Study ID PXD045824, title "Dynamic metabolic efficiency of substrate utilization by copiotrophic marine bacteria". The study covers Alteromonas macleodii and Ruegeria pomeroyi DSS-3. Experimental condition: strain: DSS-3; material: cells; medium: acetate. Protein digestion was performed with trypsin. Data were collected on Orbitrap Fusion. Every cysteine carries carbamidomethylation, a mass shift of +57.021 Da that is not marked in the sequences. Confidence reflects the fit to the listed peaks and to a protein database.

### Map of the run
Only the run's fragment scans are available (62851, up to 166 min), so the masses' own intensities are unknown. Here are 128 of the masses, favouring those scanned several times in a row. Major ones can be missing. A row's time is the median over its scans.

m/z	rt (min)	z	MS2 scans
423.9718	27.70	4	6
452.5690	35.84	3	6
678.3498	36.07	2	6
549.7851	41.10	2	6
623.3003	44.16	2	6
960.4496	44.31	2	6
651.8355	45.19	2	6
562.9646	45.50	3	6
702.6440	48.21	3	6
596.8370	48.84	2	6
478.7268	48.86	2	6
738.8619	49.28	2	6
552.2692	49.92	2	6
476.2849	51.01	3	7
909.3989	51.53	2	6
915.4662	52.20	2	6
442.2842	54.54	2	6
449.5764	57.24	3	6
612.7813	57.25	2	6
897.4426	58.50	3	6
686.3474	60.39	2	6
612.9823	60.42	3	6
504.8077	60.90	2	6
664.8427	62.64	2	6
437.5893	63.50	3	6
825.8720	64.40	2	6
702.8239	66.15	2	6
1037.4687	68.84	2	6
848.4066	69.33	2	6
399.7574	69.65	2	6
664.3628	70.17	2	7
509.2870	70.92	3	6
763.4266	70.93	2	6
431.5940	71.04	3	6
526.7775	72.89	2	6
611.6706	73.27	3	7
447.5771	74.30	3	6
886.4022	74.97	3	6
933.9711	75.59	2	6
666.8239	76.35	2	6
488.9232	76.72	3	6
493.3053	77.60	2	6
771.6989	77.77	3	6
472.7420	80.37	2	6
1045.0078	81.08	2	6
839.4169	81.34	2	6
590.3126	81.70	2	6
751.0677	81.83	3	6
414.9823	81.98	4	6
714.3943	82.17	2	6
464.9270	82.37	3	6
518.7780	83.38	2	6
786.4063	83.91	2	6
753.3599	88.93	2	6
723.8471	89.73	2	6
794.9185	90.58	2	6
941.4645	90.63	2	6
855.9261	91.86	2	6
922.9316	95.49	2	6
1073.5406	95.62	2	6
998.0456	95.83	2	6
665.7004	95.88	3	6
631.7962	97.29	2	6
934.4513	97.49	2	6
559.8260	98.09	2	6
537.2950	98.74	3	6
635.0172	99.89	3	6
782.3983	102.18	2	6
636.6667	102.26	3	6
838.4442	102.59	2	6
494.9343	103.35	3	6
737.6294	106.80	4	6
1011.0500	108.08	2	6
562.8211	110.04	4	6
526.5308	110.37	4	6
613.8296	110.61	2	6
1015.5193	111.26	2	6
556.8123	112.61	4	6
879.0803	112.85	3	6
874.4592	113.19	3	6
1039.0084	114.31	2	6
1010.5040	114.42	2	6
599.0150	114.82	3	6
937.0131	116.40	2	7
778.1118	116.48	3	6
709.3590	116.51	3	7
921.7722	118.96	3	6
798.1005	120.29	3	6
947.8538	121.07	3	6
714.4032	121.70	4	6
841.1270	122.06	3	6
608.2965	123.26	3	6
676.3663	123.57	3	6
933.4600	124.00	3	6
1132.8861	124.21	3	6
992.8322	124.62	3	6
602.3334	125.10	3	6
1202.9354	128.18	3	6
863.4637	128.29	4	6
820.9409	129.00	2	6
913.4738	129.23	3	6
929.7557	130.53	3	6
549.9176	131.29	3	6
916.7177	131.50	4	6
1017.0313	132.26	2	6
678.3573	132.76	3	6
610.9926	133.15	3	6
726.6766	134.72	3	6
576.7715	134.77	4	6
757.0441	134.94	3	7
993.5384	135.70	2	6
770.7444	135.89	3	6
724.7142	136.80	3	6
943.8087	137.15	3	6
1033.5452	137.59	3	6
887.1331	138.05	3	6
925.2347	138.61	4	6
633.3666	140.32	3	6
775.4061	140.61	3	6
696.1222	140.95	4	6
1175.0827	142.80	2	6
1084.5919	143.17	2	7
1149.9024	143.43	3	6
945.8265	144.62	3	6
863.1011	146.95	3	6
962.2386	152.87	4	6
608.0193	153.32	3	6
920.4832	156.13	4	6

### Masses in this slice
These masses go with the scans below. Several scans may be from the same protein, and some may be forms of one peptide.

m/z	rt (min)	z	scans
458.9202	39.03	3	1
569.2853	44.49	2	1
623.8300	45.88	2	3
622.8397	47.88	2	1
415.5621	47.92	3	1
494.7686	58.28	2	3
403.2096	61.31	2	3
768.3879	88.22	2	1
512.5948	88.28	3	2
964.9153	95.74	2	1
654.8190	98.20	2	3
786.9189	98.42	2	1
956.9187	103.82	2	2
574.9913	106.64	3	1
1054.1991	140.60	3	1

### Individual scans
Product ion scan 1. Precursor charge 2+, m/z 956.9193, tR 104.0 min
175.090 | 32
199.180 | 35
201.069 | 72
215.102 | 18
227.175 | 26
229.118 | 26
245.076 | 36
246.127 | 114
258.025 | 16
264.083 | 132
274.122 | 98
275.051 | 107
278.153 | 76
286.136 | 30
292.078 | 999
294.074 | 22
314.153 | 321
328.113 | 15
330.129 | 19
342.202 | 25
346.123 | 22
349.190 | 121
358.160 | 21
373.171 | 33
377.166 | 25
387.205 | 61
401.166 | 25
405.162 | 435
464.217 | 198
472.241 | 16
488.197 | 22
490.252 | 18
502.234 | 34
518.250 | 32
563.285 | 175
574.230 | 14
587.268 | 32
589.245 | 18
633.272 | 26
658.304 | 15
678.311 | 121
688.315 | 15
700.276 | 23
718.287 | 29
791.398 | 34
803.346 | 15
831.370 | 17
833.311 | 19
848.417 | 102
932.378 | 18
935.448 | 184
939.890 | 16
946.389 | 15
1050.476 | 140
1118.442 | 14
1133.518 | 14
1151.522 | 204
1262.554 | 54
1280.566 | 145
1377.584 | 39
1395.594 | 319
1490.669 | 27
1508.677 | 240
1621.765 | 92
Assignments: [(278.15, "y(2)+"), (349.19, "y(3)+"), (464.22, "y(4)+"), (563.29, "y(5)+"), (678.31, "y(6)+"), (791.40, "y(7)+"), (848.42, "y(8)+"), (935.45, "y(9)+"), (1050.48, "y(10)+"), (1151.52, "y(11)+"), (1280.57, "y(12)+"), (1395.59, "y(13)+"), (1508.68, "y(14)+"), (1621.77, "y(15)+"), (292.08, "b(2)+"), (405.16, "b(3)+"), (518.25, "b(4)+"), (633.27, "b(5)+"), (1133.52, "y(11)-H2O+"), (1262.55, "y(12)-H2O+"), (1377.58, "y(13)-H2O+"), (1490.67, "y(14)-H2O+"), (264.08, "a(2)+"), (377.17, "a(3)+"), (490.25, "a(4)+"), (199.18, "int IL-CO"), (215.10, "int DV"), (227.18, "int IL"), (229.12, "int LD"), (245.08, "int DE"), (246.13, "int CI-CO"), (274.12, "int CI"), (328.11, "int DET-H2O"), (330.13, "int DVD"), (342.20, "int ILD"), (346.12, "int DET"), (358.16, "int LDE"), (373.17, "int DSGL"), (387.21, "int CIL"), (401.17, "int DVDA"), (502.23, "int CILD")]
Call: MCILDETDSGLDVDAMK
Match probability: 99%
Other candidates: nothing close

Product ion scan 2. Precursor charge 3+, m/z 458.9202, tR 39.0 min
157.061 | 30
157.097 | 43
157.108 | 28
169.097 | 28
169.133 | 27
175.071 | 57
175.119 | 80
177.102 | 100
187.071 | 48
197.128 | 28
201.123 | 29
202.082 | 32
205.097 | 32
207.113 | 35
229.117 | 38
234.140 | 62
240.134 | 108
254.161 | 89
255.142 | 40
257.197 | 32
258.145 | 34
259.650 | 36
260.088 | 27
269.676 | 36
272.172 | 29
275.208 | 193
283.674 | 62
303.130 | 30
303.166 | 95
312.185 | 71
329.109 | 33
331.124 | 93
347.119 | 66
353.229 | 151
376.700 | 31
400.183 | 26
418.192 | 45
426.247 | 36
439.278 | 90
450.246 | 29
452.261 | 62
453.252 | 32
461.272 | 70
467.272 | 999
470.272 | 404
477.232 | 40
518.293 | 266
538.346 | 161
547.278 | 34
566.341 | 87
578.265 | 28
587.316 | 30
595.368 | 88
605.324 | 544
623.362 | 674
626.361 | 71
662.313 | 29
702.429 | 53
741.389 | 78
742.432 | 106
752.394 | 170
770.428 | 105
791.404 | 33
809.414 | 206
Assignments: [(275.21, "y(2)+"), (461.27, "y(4)+"), (518.29, "y(5)+"), (259.65, "y(5)++"), (605.32, "y(6)+"), (303.17, "y(6)++"), (752.39, "y(7)+"), (376.70, "y(7)++"), (809.41, "y(8)+"), (254.16, "b(2)+"), (353.23, "b(3)+"), (467.27, "b(4)+"), (234.14, "b(4)++"), (566.34, "b(5)+"), (283.67, "b(5)++"), (623.36, "b(6)+"), (312.19, "b(6)++"), (770.43, "b(7)+"), (257.20, "y(2)-H2O+"), (587.32, "y(6)-H2O+"), (791.40, "y(8)-H2O+"), (450.25, "b(4)-NH3+"), (439.28, "a(4)+"), (538.35, "a(5)+"), (595.37, "a(6)+"), (742.43, "a(7)+"), (157.10, "int VG"), (169.13, "int PV-CO"), (177.10, "int GF-CO"), (187.07, "int GE"), (197.13, "int PV"), (202.08, "int SGG"), (205.10, "int GF"), (240.13, "int EK-H2O"), (258.15, "int EK"), (331.12, "int SGGE")]
Call: RPVNVGFSGGEKK
Match probability: 99%
Other candidates: nothing close
Likely co-fragmented peptide: SSDGVPTPR (2+), giving b(2)+ 175.07, y(1)+ 175.12, y(2)+ 272.17, b(4)+ 347.12, y(4)+ 470.27, y(6)+ 626.36, y(7)+ 741.39

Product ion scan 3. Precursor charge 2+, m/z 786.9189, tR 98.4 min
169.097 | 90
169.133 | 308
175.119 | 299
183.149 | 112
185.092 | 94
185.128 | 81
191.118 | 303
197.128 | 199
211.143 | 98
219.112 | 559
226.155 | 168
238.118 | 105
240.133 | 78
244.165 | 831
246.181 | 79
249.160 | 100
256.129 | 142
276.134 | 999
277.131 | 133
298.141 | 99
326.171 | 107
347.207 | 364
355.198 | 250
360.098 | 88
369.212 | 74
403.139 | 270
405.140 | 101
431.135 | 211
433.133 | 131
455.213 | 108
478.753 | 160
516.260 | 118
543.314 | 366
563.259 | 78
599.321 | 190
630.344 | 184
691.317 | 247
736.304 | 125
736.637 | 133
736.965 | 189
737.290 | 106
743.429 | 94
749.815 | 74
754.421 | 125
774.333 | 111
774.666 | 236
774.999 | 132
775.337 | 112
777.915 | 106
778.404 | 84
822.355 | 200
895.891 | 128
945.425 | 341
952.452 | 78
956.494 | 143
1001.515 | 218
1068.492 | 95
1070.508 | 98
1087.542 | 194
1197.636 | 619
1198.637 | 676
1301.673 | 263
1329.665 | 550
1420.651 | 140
Assignments: [(246.18, "y(2)+"), (543.31, "y(5)+"), (630.34, "y(6)+"), (743.43, "y(7)+"), (1001.52, "y(9)+"), (599.32, "y(11)++"), (219.11, "b(2)+"), (276.13, "b(3)+"), (191.12, "a(2)+"), (238.12, "int SPA-H2O"), (256.13, "int SPA"), (298.14, "int PAE"), (326.17, "int PVE"), (369.21, "int LSPA"), (455.21, "int PVEE")]
Call: AFGVPVEELSPAEVK picked at isotope +1
Match probability: 90%
Other candidates: nothing close

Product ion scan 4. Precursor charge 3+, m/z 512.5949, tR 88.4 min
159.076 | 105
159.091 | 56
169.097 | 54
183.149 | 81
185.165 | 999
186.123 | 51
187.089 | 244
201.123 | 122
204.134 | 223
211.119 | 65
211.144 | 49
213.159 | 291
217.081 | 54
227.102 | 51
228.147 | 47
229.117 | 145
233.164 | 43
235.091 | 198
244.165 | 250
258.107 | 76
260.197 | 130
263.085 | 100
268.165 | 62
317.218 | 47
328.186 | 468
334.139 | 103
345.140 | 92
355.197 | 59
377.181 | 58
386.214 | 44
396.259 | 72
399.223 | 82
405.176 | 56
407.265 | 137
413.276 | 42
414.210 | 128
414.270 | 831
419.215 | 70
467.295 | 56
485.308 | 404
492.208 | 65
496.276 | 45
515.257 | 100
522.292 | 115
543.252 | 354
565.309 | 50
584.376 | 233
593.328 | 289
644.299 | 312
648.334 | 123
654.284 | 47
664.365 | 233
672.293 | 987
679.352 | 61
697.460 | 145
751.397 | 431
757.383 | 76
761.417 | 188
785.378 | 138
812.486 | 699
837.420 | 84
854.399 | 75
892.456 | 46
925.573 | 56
Assignments: [(260.20, "y(2)+"), (407.27, "y(3)+"), (204.13, "y(3)++"), (522.29, "y(4)+"), (593.33, "y(5)+"), (664.37, "y(6)+"), (751.40, "y(7)+"), (228.15, "b(2)+"), (414.21, "b(4)+"), (543.25, "b(5)+"), (672.29, "b(6)+"), (785.38, "b(7)+"), (211.12, "b(2)-NH3+"), (654.28, "b(6)-H2O+"), (854.40, "b(8)-H2O+"), (386.21, "a(4)+"), (515.26, "a(5)+"), (644.30, "a(6)+"), (757.38, "a(7)+"), (258.11, "int AAD"), (334.14, "int ADF"), (345.14, "int SAAD"), (405.18, "int AADF")]
Call: ARGEEELSAADFLK
Match probability: 99%
Other candidates: nothing close
Likely co-fragmented peptide: VIDLVAPIGK (2+), giving b(2)+ 213.16, y(3)+ 317.22, b(3)+ 328.19, y(4)+ 414.27, y(5)+ 485.31, y(6)+ 584.38, y(7)+ 697.46, y(8)+ 812.49, y(9)+ 925.57

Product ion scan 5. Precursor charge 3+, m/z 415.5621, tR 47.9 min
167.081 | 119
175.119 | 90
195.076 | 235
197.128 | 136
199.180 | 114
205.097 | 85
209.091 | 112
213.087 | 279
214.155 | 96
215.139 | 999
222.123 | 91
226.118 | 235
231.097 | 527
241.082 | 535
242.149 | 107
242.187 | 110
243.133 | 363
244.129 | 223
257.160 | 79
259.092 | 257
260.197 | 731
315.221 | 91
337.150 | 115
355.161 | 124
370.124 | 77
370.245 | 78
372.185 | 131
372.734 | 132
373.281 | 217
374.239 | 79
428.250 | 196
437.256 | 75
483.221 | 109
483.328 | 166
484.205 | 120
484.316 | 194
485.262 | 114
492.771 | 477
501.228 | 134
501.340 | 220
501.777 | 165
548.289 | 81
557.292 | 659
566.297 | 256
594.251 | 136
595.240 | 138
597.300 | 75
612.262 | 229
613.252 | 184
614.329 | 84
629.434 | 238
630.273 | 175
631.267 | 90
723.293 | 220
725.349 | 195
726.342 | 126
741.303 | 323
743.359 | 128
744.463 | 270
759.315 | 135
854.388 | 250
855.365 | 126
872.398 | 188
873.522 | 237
Assignments: [(260.20, "y(2)+"), (373.28, "y(3)+"), (501.34, "y(4)+"), (629.43, "y(5)+"), (315.22, "y(5)++"), (744.46, "y(6)+"), (372.73, "y(6)++"), (437.26, "y(7)++"), (501.78, "y(8)++"), (566.30, "y(9)++"), (243.13, "b(2)+"), (872.40, "b(7)+"), (242.19, "y(2)-H2O+"), (483.33, "y(4)-H2O+"), (484.32, "y(4)-NH3+"), (428.25, "y(7)-H2O++"), (492.77, "y(8)-H2O++"), (557.29, "y(9)-H2O++"), (854.39, "b(7)-H2O+"), (855.37, "b(7)-NH3+"), (215.14, "a(2)+"), (214.16, "int QI-CO"), (231.10, "int EE-CO"), (241.08, "int EE-H2O"), (242.15, "int QI"), (244.13, "int DK"), (257.16, "int KQ"), (259.09, "int EE"), (370.25, "int KQI"), (372.19, "int DKQ"), (501.23, "int EDKQ")]
Call: LEEEDKQILK
Match probability: 99%
Other candidates: nothing close

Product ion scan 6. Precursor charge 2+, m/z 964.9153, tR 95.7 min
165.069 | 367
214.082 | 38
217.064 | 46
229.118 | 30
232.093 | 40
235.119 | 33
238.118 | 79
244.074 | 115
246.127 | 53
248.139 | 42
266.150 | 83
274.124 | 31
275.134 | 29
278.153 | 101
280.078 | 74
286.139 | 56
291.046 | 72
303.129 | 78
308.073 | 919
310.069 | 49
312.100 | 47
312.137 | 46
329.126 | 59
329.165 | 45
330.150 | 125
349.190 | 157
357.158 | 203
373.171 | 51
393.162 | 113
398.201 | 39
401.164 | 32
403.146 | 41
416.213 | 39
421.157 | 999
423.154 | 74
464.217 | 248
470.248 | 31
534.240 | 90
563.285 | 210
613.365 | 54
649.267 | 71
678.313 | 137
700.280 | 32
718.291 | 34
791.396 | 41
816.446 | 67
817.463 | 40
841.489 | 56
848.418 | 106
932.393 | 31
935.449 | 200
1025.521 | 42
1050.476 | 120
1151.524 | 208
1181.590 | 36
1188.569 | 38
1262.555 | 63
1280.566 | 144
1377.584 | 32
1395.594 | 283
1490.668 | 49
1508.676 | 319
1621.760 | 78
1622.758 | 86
Compared with scan 1, the neutral mass is about 15.99 Da heavier. Recurring here: that scan's y(8)+, y(9)+, y(10)+, y(11)+, y(12)+, y(13)+, y(14)+ and y(15)+. Moved by the same mass: that scan's b(2)+ to 308.07, b(3)+ to 421.16, b(4)+ to 534.24, b(5)+ to 649.27.
Assignments: [(278.15, "y(2)+"), (349.19, "y(3)+"), (464.22, "y(4)+"), (563.29, "y(5)+"), (678.31, "y(6)+"), (791.40, "y(7)+"), (848.42, "y(8)+"), (935.45, "y(9)+"), (1050.48, "y(10)+"), (1151.52, "y(11)+"), (1280.57, "y(12)+"), (1395.59, "y(13)+"), (1508.68, "y(14)+"), (1621.76, "y(15)+"), (308.07, "b(2)+"), (421.16, "b(3)+"), (534.24, "b(4)+"), (649.27, "b(5)+"), (1262.56, "y(12)-H2O+"), (1377.58, "y(13)-H2O+"), (1490.67, "y(14)-H2O+"), (244.07, "b(2)-CH4SO+"), (357.16, "b(3)-CH4SO+"), (403.15, "b(3)-H2O+"), (280.08, "a(2)+"), (393.16, "a(3)+"), (229.12, "int LD"), (246.13, "int CI-CO"), (274.12, "int CI"), (286.14, "int GLD"), (373.17, "int DSGL"), (401.16, "int DVDA"), (1622.76, "y(15)+ isotope")]
Call: M(ox)CILDETDSGLDVDAMK
Match probability: 99%
Other candidates: nothing close
Likely co-fragmented peptide: SSGALVGLYQDGKTEMAPHMPTSEAALK (3+), giving b(3)+ 232.09, b(4)+ 303.13, b(5)+ 416.21, y(8)+ 816.45, y(11)+ 1181.59

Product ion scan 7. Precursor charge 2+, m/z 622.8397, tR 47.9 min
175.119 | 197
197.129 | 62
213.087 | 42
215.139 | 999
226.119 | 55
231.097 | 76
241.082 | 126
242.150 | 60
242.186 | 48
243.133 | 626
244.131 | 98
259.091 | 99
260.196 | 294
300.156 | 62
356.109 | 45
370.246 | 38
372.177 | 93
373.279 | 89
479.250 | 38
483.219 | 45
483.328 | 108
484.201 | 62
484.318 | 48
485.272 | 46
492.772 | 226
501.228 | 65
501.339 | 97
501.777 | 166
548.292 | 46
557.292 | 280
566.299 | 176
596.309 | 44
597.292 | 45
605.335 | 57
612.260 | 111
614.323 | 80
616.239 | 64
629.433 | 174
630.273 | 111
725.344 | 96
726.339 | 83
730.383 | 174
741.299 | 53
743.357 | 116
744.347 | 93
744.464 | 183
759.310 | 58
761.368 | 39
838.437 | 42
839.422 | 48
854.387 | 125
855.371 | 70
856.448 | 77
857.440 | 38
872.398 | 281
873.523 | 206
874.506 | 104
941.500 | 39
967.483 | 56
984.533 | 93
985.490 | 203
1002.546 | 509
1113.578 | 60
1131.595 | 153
Same neutral mass as scan 5, at another charge and at about the same time. The peaks in common include scan 5's b(7)+, y(2)+, y(3)+, y(4)+, y(5)+, y(6)+, y(8)++ and y(9)++.
Assignments: [(260.20, "y(2)+"), (373.28, "y(3)+"), (501.34, "y(4)+"), (629.43, "y(5)+"), (744.46, "y(6)+"), (1002.55, "y(8)+"), (501.78, "y(8)++"), (1131.60, "y(9)+"), (566.30, "y(9)++"), (243.13, "b(2)+"), (372.18, "b(3)+"), (616.24, "b(5)+"), (744.35, "b(6)+"), (872.40, "b(7)+"), (985.49, "b(8)+"), (242.19, "y(2)-H2O+"), (483.33, "y(4)-H2O+"), (484.32, "y(4)-NH3+"), (984.53, "y(8)-H2O+"), (492.77, "y(8)-H2O++"), (1113.58, "y(9)-H2O+"), (557.29, "y(9)-H2O++"), (726.34, "b(6)-H2O+"), (854.39, "b(7)-H2O+"), (855.37, "b(7)-NH3+"), (967.48, "b(8)-H2O+"), (215.14, "a(2)+"), (614.32, "prec-NH3++"), (231.10, "int EE-CO"), (241.08, "int EE-H2O"), (242.15, "int QI"), (244.13, "int DK"), (259.09, "int EE"), (370.25, "int KQI"), (485.27, "int DKQI"), (501.23, "int EDKQ")]
Call: LEEEDKQILK
Match probability: 99%
Other candidates: nothing close

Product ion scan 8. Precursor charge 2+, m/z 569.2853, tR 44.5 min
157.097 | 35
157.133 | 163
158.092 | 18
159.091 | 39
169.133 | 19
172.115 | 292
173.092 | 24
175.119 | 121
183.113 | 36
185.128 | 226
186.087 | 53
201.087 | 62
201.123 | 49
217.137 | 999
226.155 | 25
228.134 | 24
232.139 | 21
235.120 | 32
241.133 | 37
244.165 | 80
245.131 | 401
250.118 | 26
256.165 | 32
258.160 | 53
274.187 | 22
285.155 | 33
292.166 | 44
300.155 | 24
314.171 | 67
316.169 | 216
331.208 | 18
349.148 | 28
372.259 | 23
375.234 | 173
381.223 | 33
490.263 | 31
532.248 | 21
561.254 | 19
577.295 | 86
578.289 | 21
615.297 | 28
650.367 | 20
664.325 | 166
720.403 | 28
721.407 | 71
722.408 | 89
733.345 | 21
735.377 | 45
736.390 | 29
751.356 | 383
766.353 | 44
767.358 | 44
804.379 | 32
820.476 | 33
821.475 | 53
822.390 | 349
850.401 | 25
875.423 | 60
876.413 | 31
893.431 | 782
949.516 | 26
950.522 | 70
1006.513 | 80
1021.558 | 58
Assignments: [(175.12, "y(1)+"), (274.19, "y(2)+"), (375.23, "y(3)+"), (490.26, "y(4)+"), (577.30, "y(5)+"), (664.33, "y(6)+"), (751.36, "y(7)+"), (822.39, "y(8)+"), (893.43, "y(9)+"), (1006.51, "y(10)+"), (245.13, "b(2)+"), (316.17, "b(3)+"), (158.09, "y(1)-NH3+"), (733.35, "y(7)-H2O+"), (804.38, "y(8)-H2O+"), (875.42, "y(9)-H2O+"), (217.14, "a(2)+"), (157.13, "int LA-CO"), (183.11, "int TV-H2O"), (185.13, "int LA"), (201.12, "int TV"), (256.17, "int LAA")]
Call: MLAASSSDTVR
Match probability: 90%
Other candidates: nothing close

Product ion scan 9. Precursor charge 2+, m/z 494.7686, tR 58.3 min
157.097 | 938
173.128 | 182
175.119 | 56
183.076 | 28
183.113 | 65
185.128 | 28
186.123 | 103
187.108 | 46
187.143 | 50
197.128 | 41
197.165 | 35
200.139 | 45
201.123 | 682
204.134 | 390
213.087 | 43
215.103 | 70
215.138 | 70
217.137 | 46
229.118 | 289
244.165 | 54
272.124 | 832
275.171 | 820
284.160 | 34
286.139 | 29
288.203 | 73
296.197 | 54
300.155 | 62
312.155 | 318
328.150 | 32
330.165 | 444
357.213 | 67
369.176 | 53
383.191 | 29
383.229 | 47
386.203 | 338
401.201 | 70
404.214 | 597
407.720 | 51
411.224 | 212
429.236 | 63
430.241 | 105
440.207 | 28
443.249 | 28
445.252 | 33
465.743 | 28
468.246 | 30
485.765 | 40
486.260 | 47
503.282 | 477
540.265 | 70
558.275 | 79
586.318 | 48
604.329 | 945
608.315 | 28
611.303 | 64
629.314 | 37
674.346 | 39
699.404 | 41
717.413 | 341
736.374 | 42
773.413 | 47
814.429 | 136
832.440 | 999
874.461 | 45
Assignments: [(204.13, "y(2)+"), (275.17, "y(3)+"), (404.21, "y(4)+"), (503.28, "y(5)+"), (604.33, "y(6)+"), (717.41, "y(7)+"), (832.44, "y(8)+"), (157.10, "b(2)+"), (272.12, "b(3)+"), (486.26, "b(5)+"), (186.12, "y(2)-H2O+"), (187.11, "y(2)-NH3+"), (386.20, "y(4)-H2O+"), (586.32, "y(6)-H2O+"), (699.40, "y(7)-H2O+"), (814.43, "y(8)-H2O+"), (407.72, "y(8)-H2O++"), (468.25, "b(5)-H2O+"), (485.77, "prec-H2O++"), (173.13, "int TV-CO"), (183.11, "int TV-H2O"), (187.14, "int LT-CO"), (197.13, "int LT-H2O"), (201.12, "int TV"), (215.10, "int VD"), (215.14, "int LT"), (229.12, "int DL"), (300.16, "int VEA"), (312.16, "int DLT-H2O"), (330.17, "int DLT"), (401.20, "int TVEA"), (429.24, "int VDLT"), (443.25, "int LTVE")]
Call: GVDLTVEAGK
Match probability: 99%
Other candidates: nothing close

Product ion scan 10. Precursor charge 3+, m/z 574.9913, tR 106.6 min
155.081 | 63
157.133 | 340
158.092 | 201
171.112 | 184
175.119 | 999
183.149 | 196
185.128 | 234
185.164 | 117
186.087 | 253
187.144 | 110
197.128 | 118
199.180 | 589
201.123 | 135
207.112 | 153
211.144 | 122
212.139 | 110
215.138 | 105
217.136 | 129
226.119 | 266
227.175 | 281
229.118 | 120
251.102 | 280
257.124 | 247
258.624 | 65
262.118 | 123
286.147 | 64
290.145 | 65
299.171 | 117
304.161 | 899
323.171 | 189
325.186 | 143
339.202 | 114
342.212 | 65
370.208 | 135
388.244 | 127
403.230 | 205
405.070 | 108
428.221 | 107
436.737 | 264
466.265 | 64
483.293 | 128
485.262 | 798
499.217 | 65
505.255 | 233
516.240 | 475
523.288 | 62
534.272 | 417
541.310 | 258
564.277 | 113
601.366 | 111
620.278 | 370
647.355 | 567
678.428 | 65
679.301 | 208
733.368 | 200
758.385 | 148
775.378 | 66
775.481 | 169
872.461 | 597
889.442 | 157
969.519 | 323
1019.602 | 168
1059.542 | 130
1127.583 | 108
Assignments: [(175.12, "y(1)+"), (290.15, "y(2)+"), (403.23, "y(3)+"), (534.27, "y(4)+"), (647.36, "y(5)+"), (872.46, "y(7)+"), (436.74, "y(7)++"), (969.52, "y(8)+"), (485.26, "y(8)++"), (1127.58, "y(10)+"), (227.18, "b(2)+"), (483.29, "b(5)+"), (158.09, "y(1)-NH3+"), (758.39, "y(6)-NH3+"), (428.22, "y(7)-NH3++"), (466.27, "b(5)-NH3+"), (199.18, "a(2)+"), (157.13, "int IA-CO"), (171.11, "int LG"), (185.13, "int IA"), (186.09, "int AN"), (201.12, "int LD-CO"), (226.12, "int PQ"), (229.12, "int LD"), (257.12, "int ANA"), (299.17, "int IAN"), (323.17, "int PPQ"), (339.20, "int PQI"), (370.21, "int IANA")]
Call: LIANALGTPPQIMLDR
Match probability: 99%
Other candidates: nothing close

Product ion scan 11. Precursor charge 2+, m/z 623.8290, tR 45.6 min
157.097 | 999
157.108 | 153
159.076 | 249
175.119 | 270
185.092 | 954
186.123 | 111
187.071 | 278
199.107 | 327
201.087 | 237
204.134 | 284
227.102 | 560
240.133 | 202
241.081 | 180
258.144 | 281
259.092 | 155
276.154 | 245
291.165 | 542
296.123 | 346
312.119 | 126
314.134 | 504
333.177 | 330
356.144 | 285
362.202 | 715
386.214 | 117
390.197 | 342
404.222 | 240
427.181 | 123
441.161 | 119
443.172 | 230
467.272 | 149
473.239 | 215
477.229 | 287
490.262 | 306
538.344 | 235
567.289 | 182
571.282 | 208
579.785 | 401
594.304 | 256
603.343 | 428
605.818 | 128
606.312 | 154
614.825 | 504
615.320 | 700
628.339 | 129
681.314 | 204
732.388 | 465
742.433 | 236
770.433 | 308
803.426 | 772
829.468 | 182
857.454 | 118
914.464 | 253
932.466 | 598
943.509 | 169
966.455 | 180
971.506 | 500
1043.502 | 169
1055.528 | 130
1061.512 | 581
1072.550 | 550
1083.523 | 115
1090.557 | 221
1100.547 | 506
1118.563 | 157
Relative to scan 2, the neutral mass is about 128.10 Da lighter. Shared peaks include that scan's b(4)+ and b(7)+. Moved by the same mass: that scan's y(4)+ to 333.18 (y(3)+ here), y(5)+ to 390.20 (y(4)+ here), y(6)+ to 477.23 (y(5)+ here), y(8)+ to 681.31 (y(7)+ here).
Assignments: [(276.15, "y(2)+"), (333.18, "y(3)+"), (390.20, "y(4)+"), (477.23, "y(5)+"), (681.31, "y(7)+"), (1090.56, "y(11)+"), (467.27, "b(4)+"), (770.43, "b(7)+"), (857.45, "b(8)+"), (971.51, "b(10)+"), (1100.55, "b(11)+"), (258.14, "y(2)-H2O+"), (1072.55, "y(11)-H2O+"), (1083.52, "b(11)-NH3+"), (742.43, "a(7)+"), (829.47, "a(8)+"), (943.51, "a(10)+"), (614.83, "prec-H2O++"), (615.32, "prec-NH3++")]
Call: RPVNVGFSGGEK
Match probability: 99%
Other candidates: nothing close
Likely co-fragmented peptide: SPEEAELQASGK (2+), giving b(2)+ 185.09, y(2)+ 204.13, y(3)+ 291.17, b(3)+ 314.13, y(4)+ 362.20, y(5)+ 490.26, y(6)+ 603.34, y(7)+ 732.39, y(8)+ 803.43, y(9)+ 932.47, y(10)+ 1061.51

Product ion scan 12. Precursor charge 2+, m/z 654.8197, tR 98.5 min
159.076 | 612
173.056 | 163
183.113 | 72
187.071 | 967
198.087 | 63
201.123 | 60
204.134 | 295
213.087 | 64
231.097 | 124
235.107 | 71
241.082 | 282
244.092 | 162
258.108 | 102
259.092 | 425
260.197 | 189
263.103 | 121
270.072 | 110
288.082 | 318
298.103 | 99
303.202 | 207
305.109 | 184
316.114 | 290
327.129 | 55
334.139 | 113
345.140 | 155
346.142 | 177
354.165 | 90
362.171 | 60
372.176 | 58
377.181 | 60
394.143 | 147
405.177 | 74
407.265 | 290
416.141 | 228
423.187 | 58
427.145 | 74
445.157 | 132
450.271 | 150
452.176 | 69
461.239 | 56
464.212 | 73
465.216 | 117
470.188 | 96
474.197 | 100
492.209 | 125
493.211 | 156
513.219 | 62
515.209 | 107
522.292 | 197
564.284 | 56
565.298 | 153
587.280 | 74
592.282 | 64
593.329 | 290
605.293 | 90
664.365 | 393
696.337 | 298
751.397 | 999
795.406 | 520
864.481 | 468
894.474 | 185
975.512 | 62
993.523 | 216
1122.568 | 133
Against scan 4, this peptide measures about 227.14 Da lighter. Recurring here: that scan's y(2)+, y(3)+, y(4)+, y(5)+, y(6)+ and y(7)+. Moved by the same mass: that scan's b(4)+ to 187.07 (b(2)+ here), b(5)+ to 316.11 (b(3)+ here), b(6)+ to 445.16 (b(4)+ here).
Assignments: [(260.20, "y(2)+"), (407.27, "y(3)+"), (522.29, "y(4)+"), (593.33, "y(5)+"), (664.37, "y(6)+"), (751.40, "y(7)+"), (864.48, "y(8)+"), (993.52, "y(9)+"), (1122.57, "y(10)+"), (187.07, "b(2)+"), (316.11, "b(3)+"), (445.16, "b(4)+"), (975.51, "y(9)-H2O+"), (298.10, "b(3)-H2O+"), (427.15, "b(4)-H2O+"), (159.08, "a(2)+"), (183.11, "int LS-H2O"), (201.12, "int LS"), (231.10, "int EE-CO"), (235.11, "int DF-CO"), (241.08, "int EE-H2O"), (258.11, "int AAD"), (259.09, "int EE"), (263.10, "int DF"), (334.14, "int ADF"), (345.14, "int SAAD"), (354.17, "int EEL-H2O"), (372.18, "int EEL"), (405.18, "int AADF")]
Call: GEEELSAADFLK
Match probability: 99%
Other candidates: nothing close

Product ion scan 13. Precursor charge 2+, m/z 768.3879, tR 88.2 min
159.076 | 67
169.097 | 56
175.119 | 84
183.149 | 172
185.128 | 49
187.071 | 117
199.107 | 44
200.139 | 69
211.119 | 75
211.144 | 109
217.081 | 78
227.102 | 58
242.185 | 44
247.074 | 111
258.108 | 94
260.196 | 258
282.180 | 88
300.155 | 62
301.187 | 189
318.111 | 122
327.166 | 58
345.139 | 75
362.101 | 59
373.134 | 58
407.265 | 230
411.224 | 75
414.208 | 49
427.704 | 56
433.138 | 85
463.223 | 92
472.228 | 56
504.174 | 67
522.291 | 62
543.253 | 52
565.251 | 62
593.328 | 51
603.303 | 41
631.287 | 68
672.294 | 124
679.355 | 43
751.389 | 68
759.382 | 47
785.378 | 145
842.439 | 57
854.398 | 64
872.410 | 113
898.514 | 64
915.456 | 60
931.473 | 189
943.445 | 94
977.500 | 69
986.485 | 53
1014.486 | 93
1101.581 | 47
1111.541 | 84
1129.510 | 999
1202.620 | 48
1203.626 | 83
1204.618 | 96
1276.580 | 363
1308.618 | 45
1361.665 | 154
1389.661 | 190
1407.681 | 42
The same neutral mass as scan 4, in a different charge state and at about the same time. Shared peaks include that scan's b(4)+, b(5)+, b(6)+, b(7)+, y(2)+, y(3)+, y(4)+ and y(5)+.
Assignments: [(260.20, "y(2)+"), (407.27, "y(3)+"), (522.29, "y(4)+"), (593.33, "y(5)+"), (1308.62, "y(12)+"), (414.21, "b(4)+"), (543.25, "b(5)+"), (672.29, "b(6)+"), (785.38, "b(7)+"), (872.41, "b(8)+"), (943.45, "b(9)+"), (472.23, "b(9)++"), (1014.49, "b(10)+"), (1129.51, "b(11)+"), (1276.58, "b(12)+"), (1389.66, "b(13)+"), (242.19, "y(2)-H2O+"), (211.12, "b(2)-NH3+"), (854.40, "b(8)-H2O+"), (427.70, "b(8)-H2O++"), (463.22, "b(9)-H2O++"), (915.46, "a(9)+"), (986.49, "a(10)+"), (1361.67, "a(13)+"), (759.38, "prec-H2O++"), (159.08, "int SA"), (187.07, "int GE"), (258.11, "int AAD"), (345.14, "int SAAD")]
Call: ARGEEELSAADFLK
Match probability: 99%
Other candidates: nothing close

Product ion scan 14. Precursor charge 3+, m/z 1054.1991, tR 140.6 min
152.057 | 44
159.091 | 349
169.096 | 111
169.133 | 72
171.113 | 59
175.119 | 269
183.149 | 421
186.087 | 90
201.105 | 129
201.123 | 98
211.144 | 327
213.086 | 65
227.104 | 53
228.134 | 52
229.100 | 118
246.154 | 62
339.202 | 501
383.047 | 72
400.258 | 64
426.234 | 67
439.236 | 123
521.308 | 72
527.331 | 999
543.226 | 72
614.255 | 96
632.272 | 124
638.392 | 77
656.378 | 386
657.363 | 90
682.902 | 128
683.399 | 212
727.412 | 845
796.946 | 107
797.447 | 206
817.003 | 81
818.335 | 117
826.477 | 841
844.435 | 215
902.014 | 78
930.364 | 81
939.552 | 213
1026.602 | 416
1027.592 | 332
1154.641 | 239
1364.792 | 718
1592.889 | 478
Assignments: [(175.12, "y(1)+"), (246.15, "y(2)+"), (527.33, "y(5)+"), (656.38, "y(6)+"), (727.41, "y(7)+"), (826.48, "y(8)+"), (939.55, "y(9)+"), (1026.60, "y(10)+"), (1154.64, "y(11)+"), (1364.79, "y(13)+"), (682.90, "y(13)++"), (1592.89, "y(15)+"), (796.95, "y(15)++"), (902.01, "y(17)++"), (632.27, "b(6)+"), (818.34, "b(7)+"), (543.23, "b(5)-H2O+"), (614.26, "b(6)-H2O+"), (169.10, "int PA"), (171.11, "int VA"), (183.15, "int PL-CO"), (201.11, "int PM-CO"), (201.12, "int SL"), (211.14, "int PL"), (227.10, "int EP"), (229.10, "int PM"), (339.20, "int PLQ"), (426.23, "int PLQS"), (439.24, "int PLPM"), (638.39, "int PLQSLV"), (159.09, "W immonium"), (683.40, "y(13)++ isotope")]
Call: SAWTDAWEADGPAPLPMPLQSLVAEPALAR
Match probability: 90%
Other candidates: nothing close

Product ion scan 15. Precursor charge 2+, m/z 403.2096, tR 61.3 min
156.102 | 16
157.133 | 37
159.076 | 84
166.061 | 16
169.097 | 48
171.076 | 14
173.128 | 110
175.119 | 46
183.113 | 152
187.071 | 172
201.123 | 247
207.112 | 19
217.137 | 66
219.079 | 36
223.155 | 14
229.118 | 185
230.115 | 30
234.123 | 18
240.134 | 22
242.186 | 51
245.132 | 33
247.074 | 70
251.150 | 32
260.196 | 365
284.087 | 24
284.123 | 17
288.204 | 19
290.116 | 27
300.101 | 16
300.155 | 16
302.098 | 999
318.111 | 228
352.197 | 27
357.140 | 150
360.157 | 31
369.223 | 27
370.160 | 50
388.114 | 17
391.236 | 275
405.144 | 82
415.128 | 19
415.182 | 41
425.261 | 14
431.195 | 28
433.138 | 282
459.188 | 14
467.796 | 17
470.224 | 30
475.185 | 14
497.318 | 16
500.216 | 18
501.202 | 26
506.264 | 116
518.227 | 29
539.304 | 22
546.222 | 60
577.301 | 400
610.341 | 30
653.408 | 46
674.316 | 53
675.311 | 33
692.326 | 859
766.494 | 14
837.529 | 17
Assignments: [(260.20, "y(2)+"), (391.24, "y(3)+"), (506.26, "y(4)+"), (577.30, "y(5)+"), (692.33, "y(6)+"), (229.12, "b(2)+"), (300.16, "b(3)+"), (415.18, "b(4)+"), (546.22, "b(5)+"), (242.19, "y(2)-H2O+"), (674.32, "y(6)-H2O+"), (201.12, "a(2)+"), (518.23, "a(5)+"), (159.08, "int DA-CO"), (187.07, "int DA"), (217.14, "int ML-CO"), (219.08, "int DM-CO"), (245.13, "int ML"), (247.07, "int DM"), (302.10, "int DAD"), (318.11, "int ADM"), (360.16, "int DML"), (431.20, "int ADML"), (433.14, "int DADM")]
Call: IDADMLK
Match probability: 99%
Other candidates: nothing close
Likely co-fragmented peptide: SIAPAIGVKPPR (3+), giving y(1)+ 175.12, y(3)+ 369.22, y(4)+ 497.32, y(6)+ 653.41, y(7)+ 766.49, y(8)+ 837.53

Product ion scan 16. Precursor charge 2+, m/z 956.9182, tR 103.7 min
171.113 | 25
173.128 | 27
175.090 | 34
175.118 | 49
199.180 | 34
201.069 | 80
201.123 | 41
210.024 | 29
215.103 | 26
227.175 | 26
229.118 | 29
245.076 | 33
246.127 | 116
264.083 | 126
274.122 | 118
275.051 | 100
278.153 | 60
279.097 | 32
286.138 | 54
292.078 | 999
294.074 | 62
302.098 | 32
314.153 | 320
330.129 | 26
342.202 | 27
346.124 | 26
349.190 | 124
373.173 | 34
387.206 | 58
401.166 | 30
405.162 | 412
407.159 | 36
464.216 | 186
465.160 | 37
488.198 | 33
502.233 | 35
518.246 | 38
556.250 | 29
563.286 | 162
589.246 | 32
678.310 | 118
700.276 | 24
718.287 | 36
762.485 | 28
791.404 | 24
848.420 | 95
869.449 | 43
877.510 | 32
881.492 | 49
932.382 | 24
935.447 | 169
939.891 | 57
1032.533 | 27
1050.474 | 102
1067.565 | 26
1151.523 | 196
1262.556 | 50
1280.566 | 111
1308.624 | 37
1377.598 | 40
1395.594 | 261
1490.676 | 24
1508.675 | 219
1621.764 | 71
Same precursor as scan 1 and at about the same time. Recurring here: that scan's y(8)+, y(9)+, y(10)+, y(11)+, y(12)+, y(13)+, y(14)+ and y(15)+.
Assignments: [(278.15, "y(2)+"), (349.19, "y(3)+"), (464.22, "y(4)+"), (563.29, "y(5)+"), (678.31, "y(6)+"), (848.42, "y(8)+"), (935.45, "y(9)+"), (1050.47, "y(10)+"), (1151.52, "y(11)+"), (1280.57, "y(12)+"), (1395.59, "y(13)+"), (1508.68, "y(14)+"), (1621.76, "y(15)+"), (292.08, "b(2)+"), (405.16, "b(3)+"), (518.25, "b(4)+"), (1262.56, "y(12)-H2O+"), (1490.68, "y(14)-H2O+"), (264.08, "a(2)+"), (171.11, "int GL"), (199.18, "int IL-CO"), (201.12, "int LD-CO"), (215.10, "int DV"), (227.18, "int IL"), (229.12, "int LD"), (245.08, "int DE"), (246.13, "int CI-CO"), (274.12, "int CI"), (286.14, "int GLD"), (330.13, "int DVD"), (342.20, "int ILD"), (346.12, "int DET"), (373.17, "int DSGL"), (387.21, "int CIL"), (401.17, "int DVDA"), (502.23, "int CILD")]
Call: MCILDETDSGLDVDAMK
Match probability: 99%
Other candidates: nothing close

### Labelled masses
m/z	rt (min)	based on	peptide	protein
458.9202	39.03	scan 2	RPVNVGFSGGEKK	sufC
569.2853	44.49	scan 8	MLAASSSDTVR	Oxidoreductase, 2-nitropropane dioxygenase family (Q5LVW5)
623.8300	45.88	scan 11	RPVNVGFSGGEK	sufC
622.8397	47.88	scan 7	LEEEDKQILK	sufC
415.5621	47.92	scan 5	LEEEDKQILK	sufC
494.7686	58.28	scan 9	GVDLTVEAGK	sufC
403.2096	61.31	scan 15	IDADMLK	sufC
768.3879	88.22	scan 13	ARGEEELSAADFLK	sufC
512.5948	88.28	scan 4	ARGEEELSAADFLK	sufC
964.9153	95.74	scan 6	M(ox)CILDETDSGLDVDAMK	sufC
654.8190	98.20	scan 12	GEEELSAADFLK	sufC
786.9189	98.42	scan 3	AFGVPVEELSPAEVK picked at isotope +1	FAD dependent oxidoreductase/aminomethyl transferase (Q5LN16)
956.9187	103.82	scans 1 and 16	MCILDETDSGLDVDAMK	sufC
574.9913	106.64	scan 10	LIANALGTPPQIMLDR	Oxidoreductase, 2-nitropropane dioxygenase family (Q5LVW5)
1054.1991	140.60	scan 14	SAWTDAWEADGPAPLPMPLQSLVAEPALAR	Oxidoreductase, 2-nitropropane dioxygenase family (Q5LVW5)

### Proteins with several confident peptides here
- Scans 1, 2, 4, 5, 6, 7, 9, 11, 12, 13, 15 and 16: 8 peptides of FeS assembly ATPase SufC (sufC, Q5LRV5). These scans cover residues 11-30, 111-124, 135-154 and 168-184 of its 251 residues.
- Scans 8, 10 and 14: 3 peptides of Oxidoreductase, 2-nitropropane dioxygenase family (SPO0580, Q5LVW5). These scans cover residues 145-160, 266-276 and 290-319 of its 376 residues.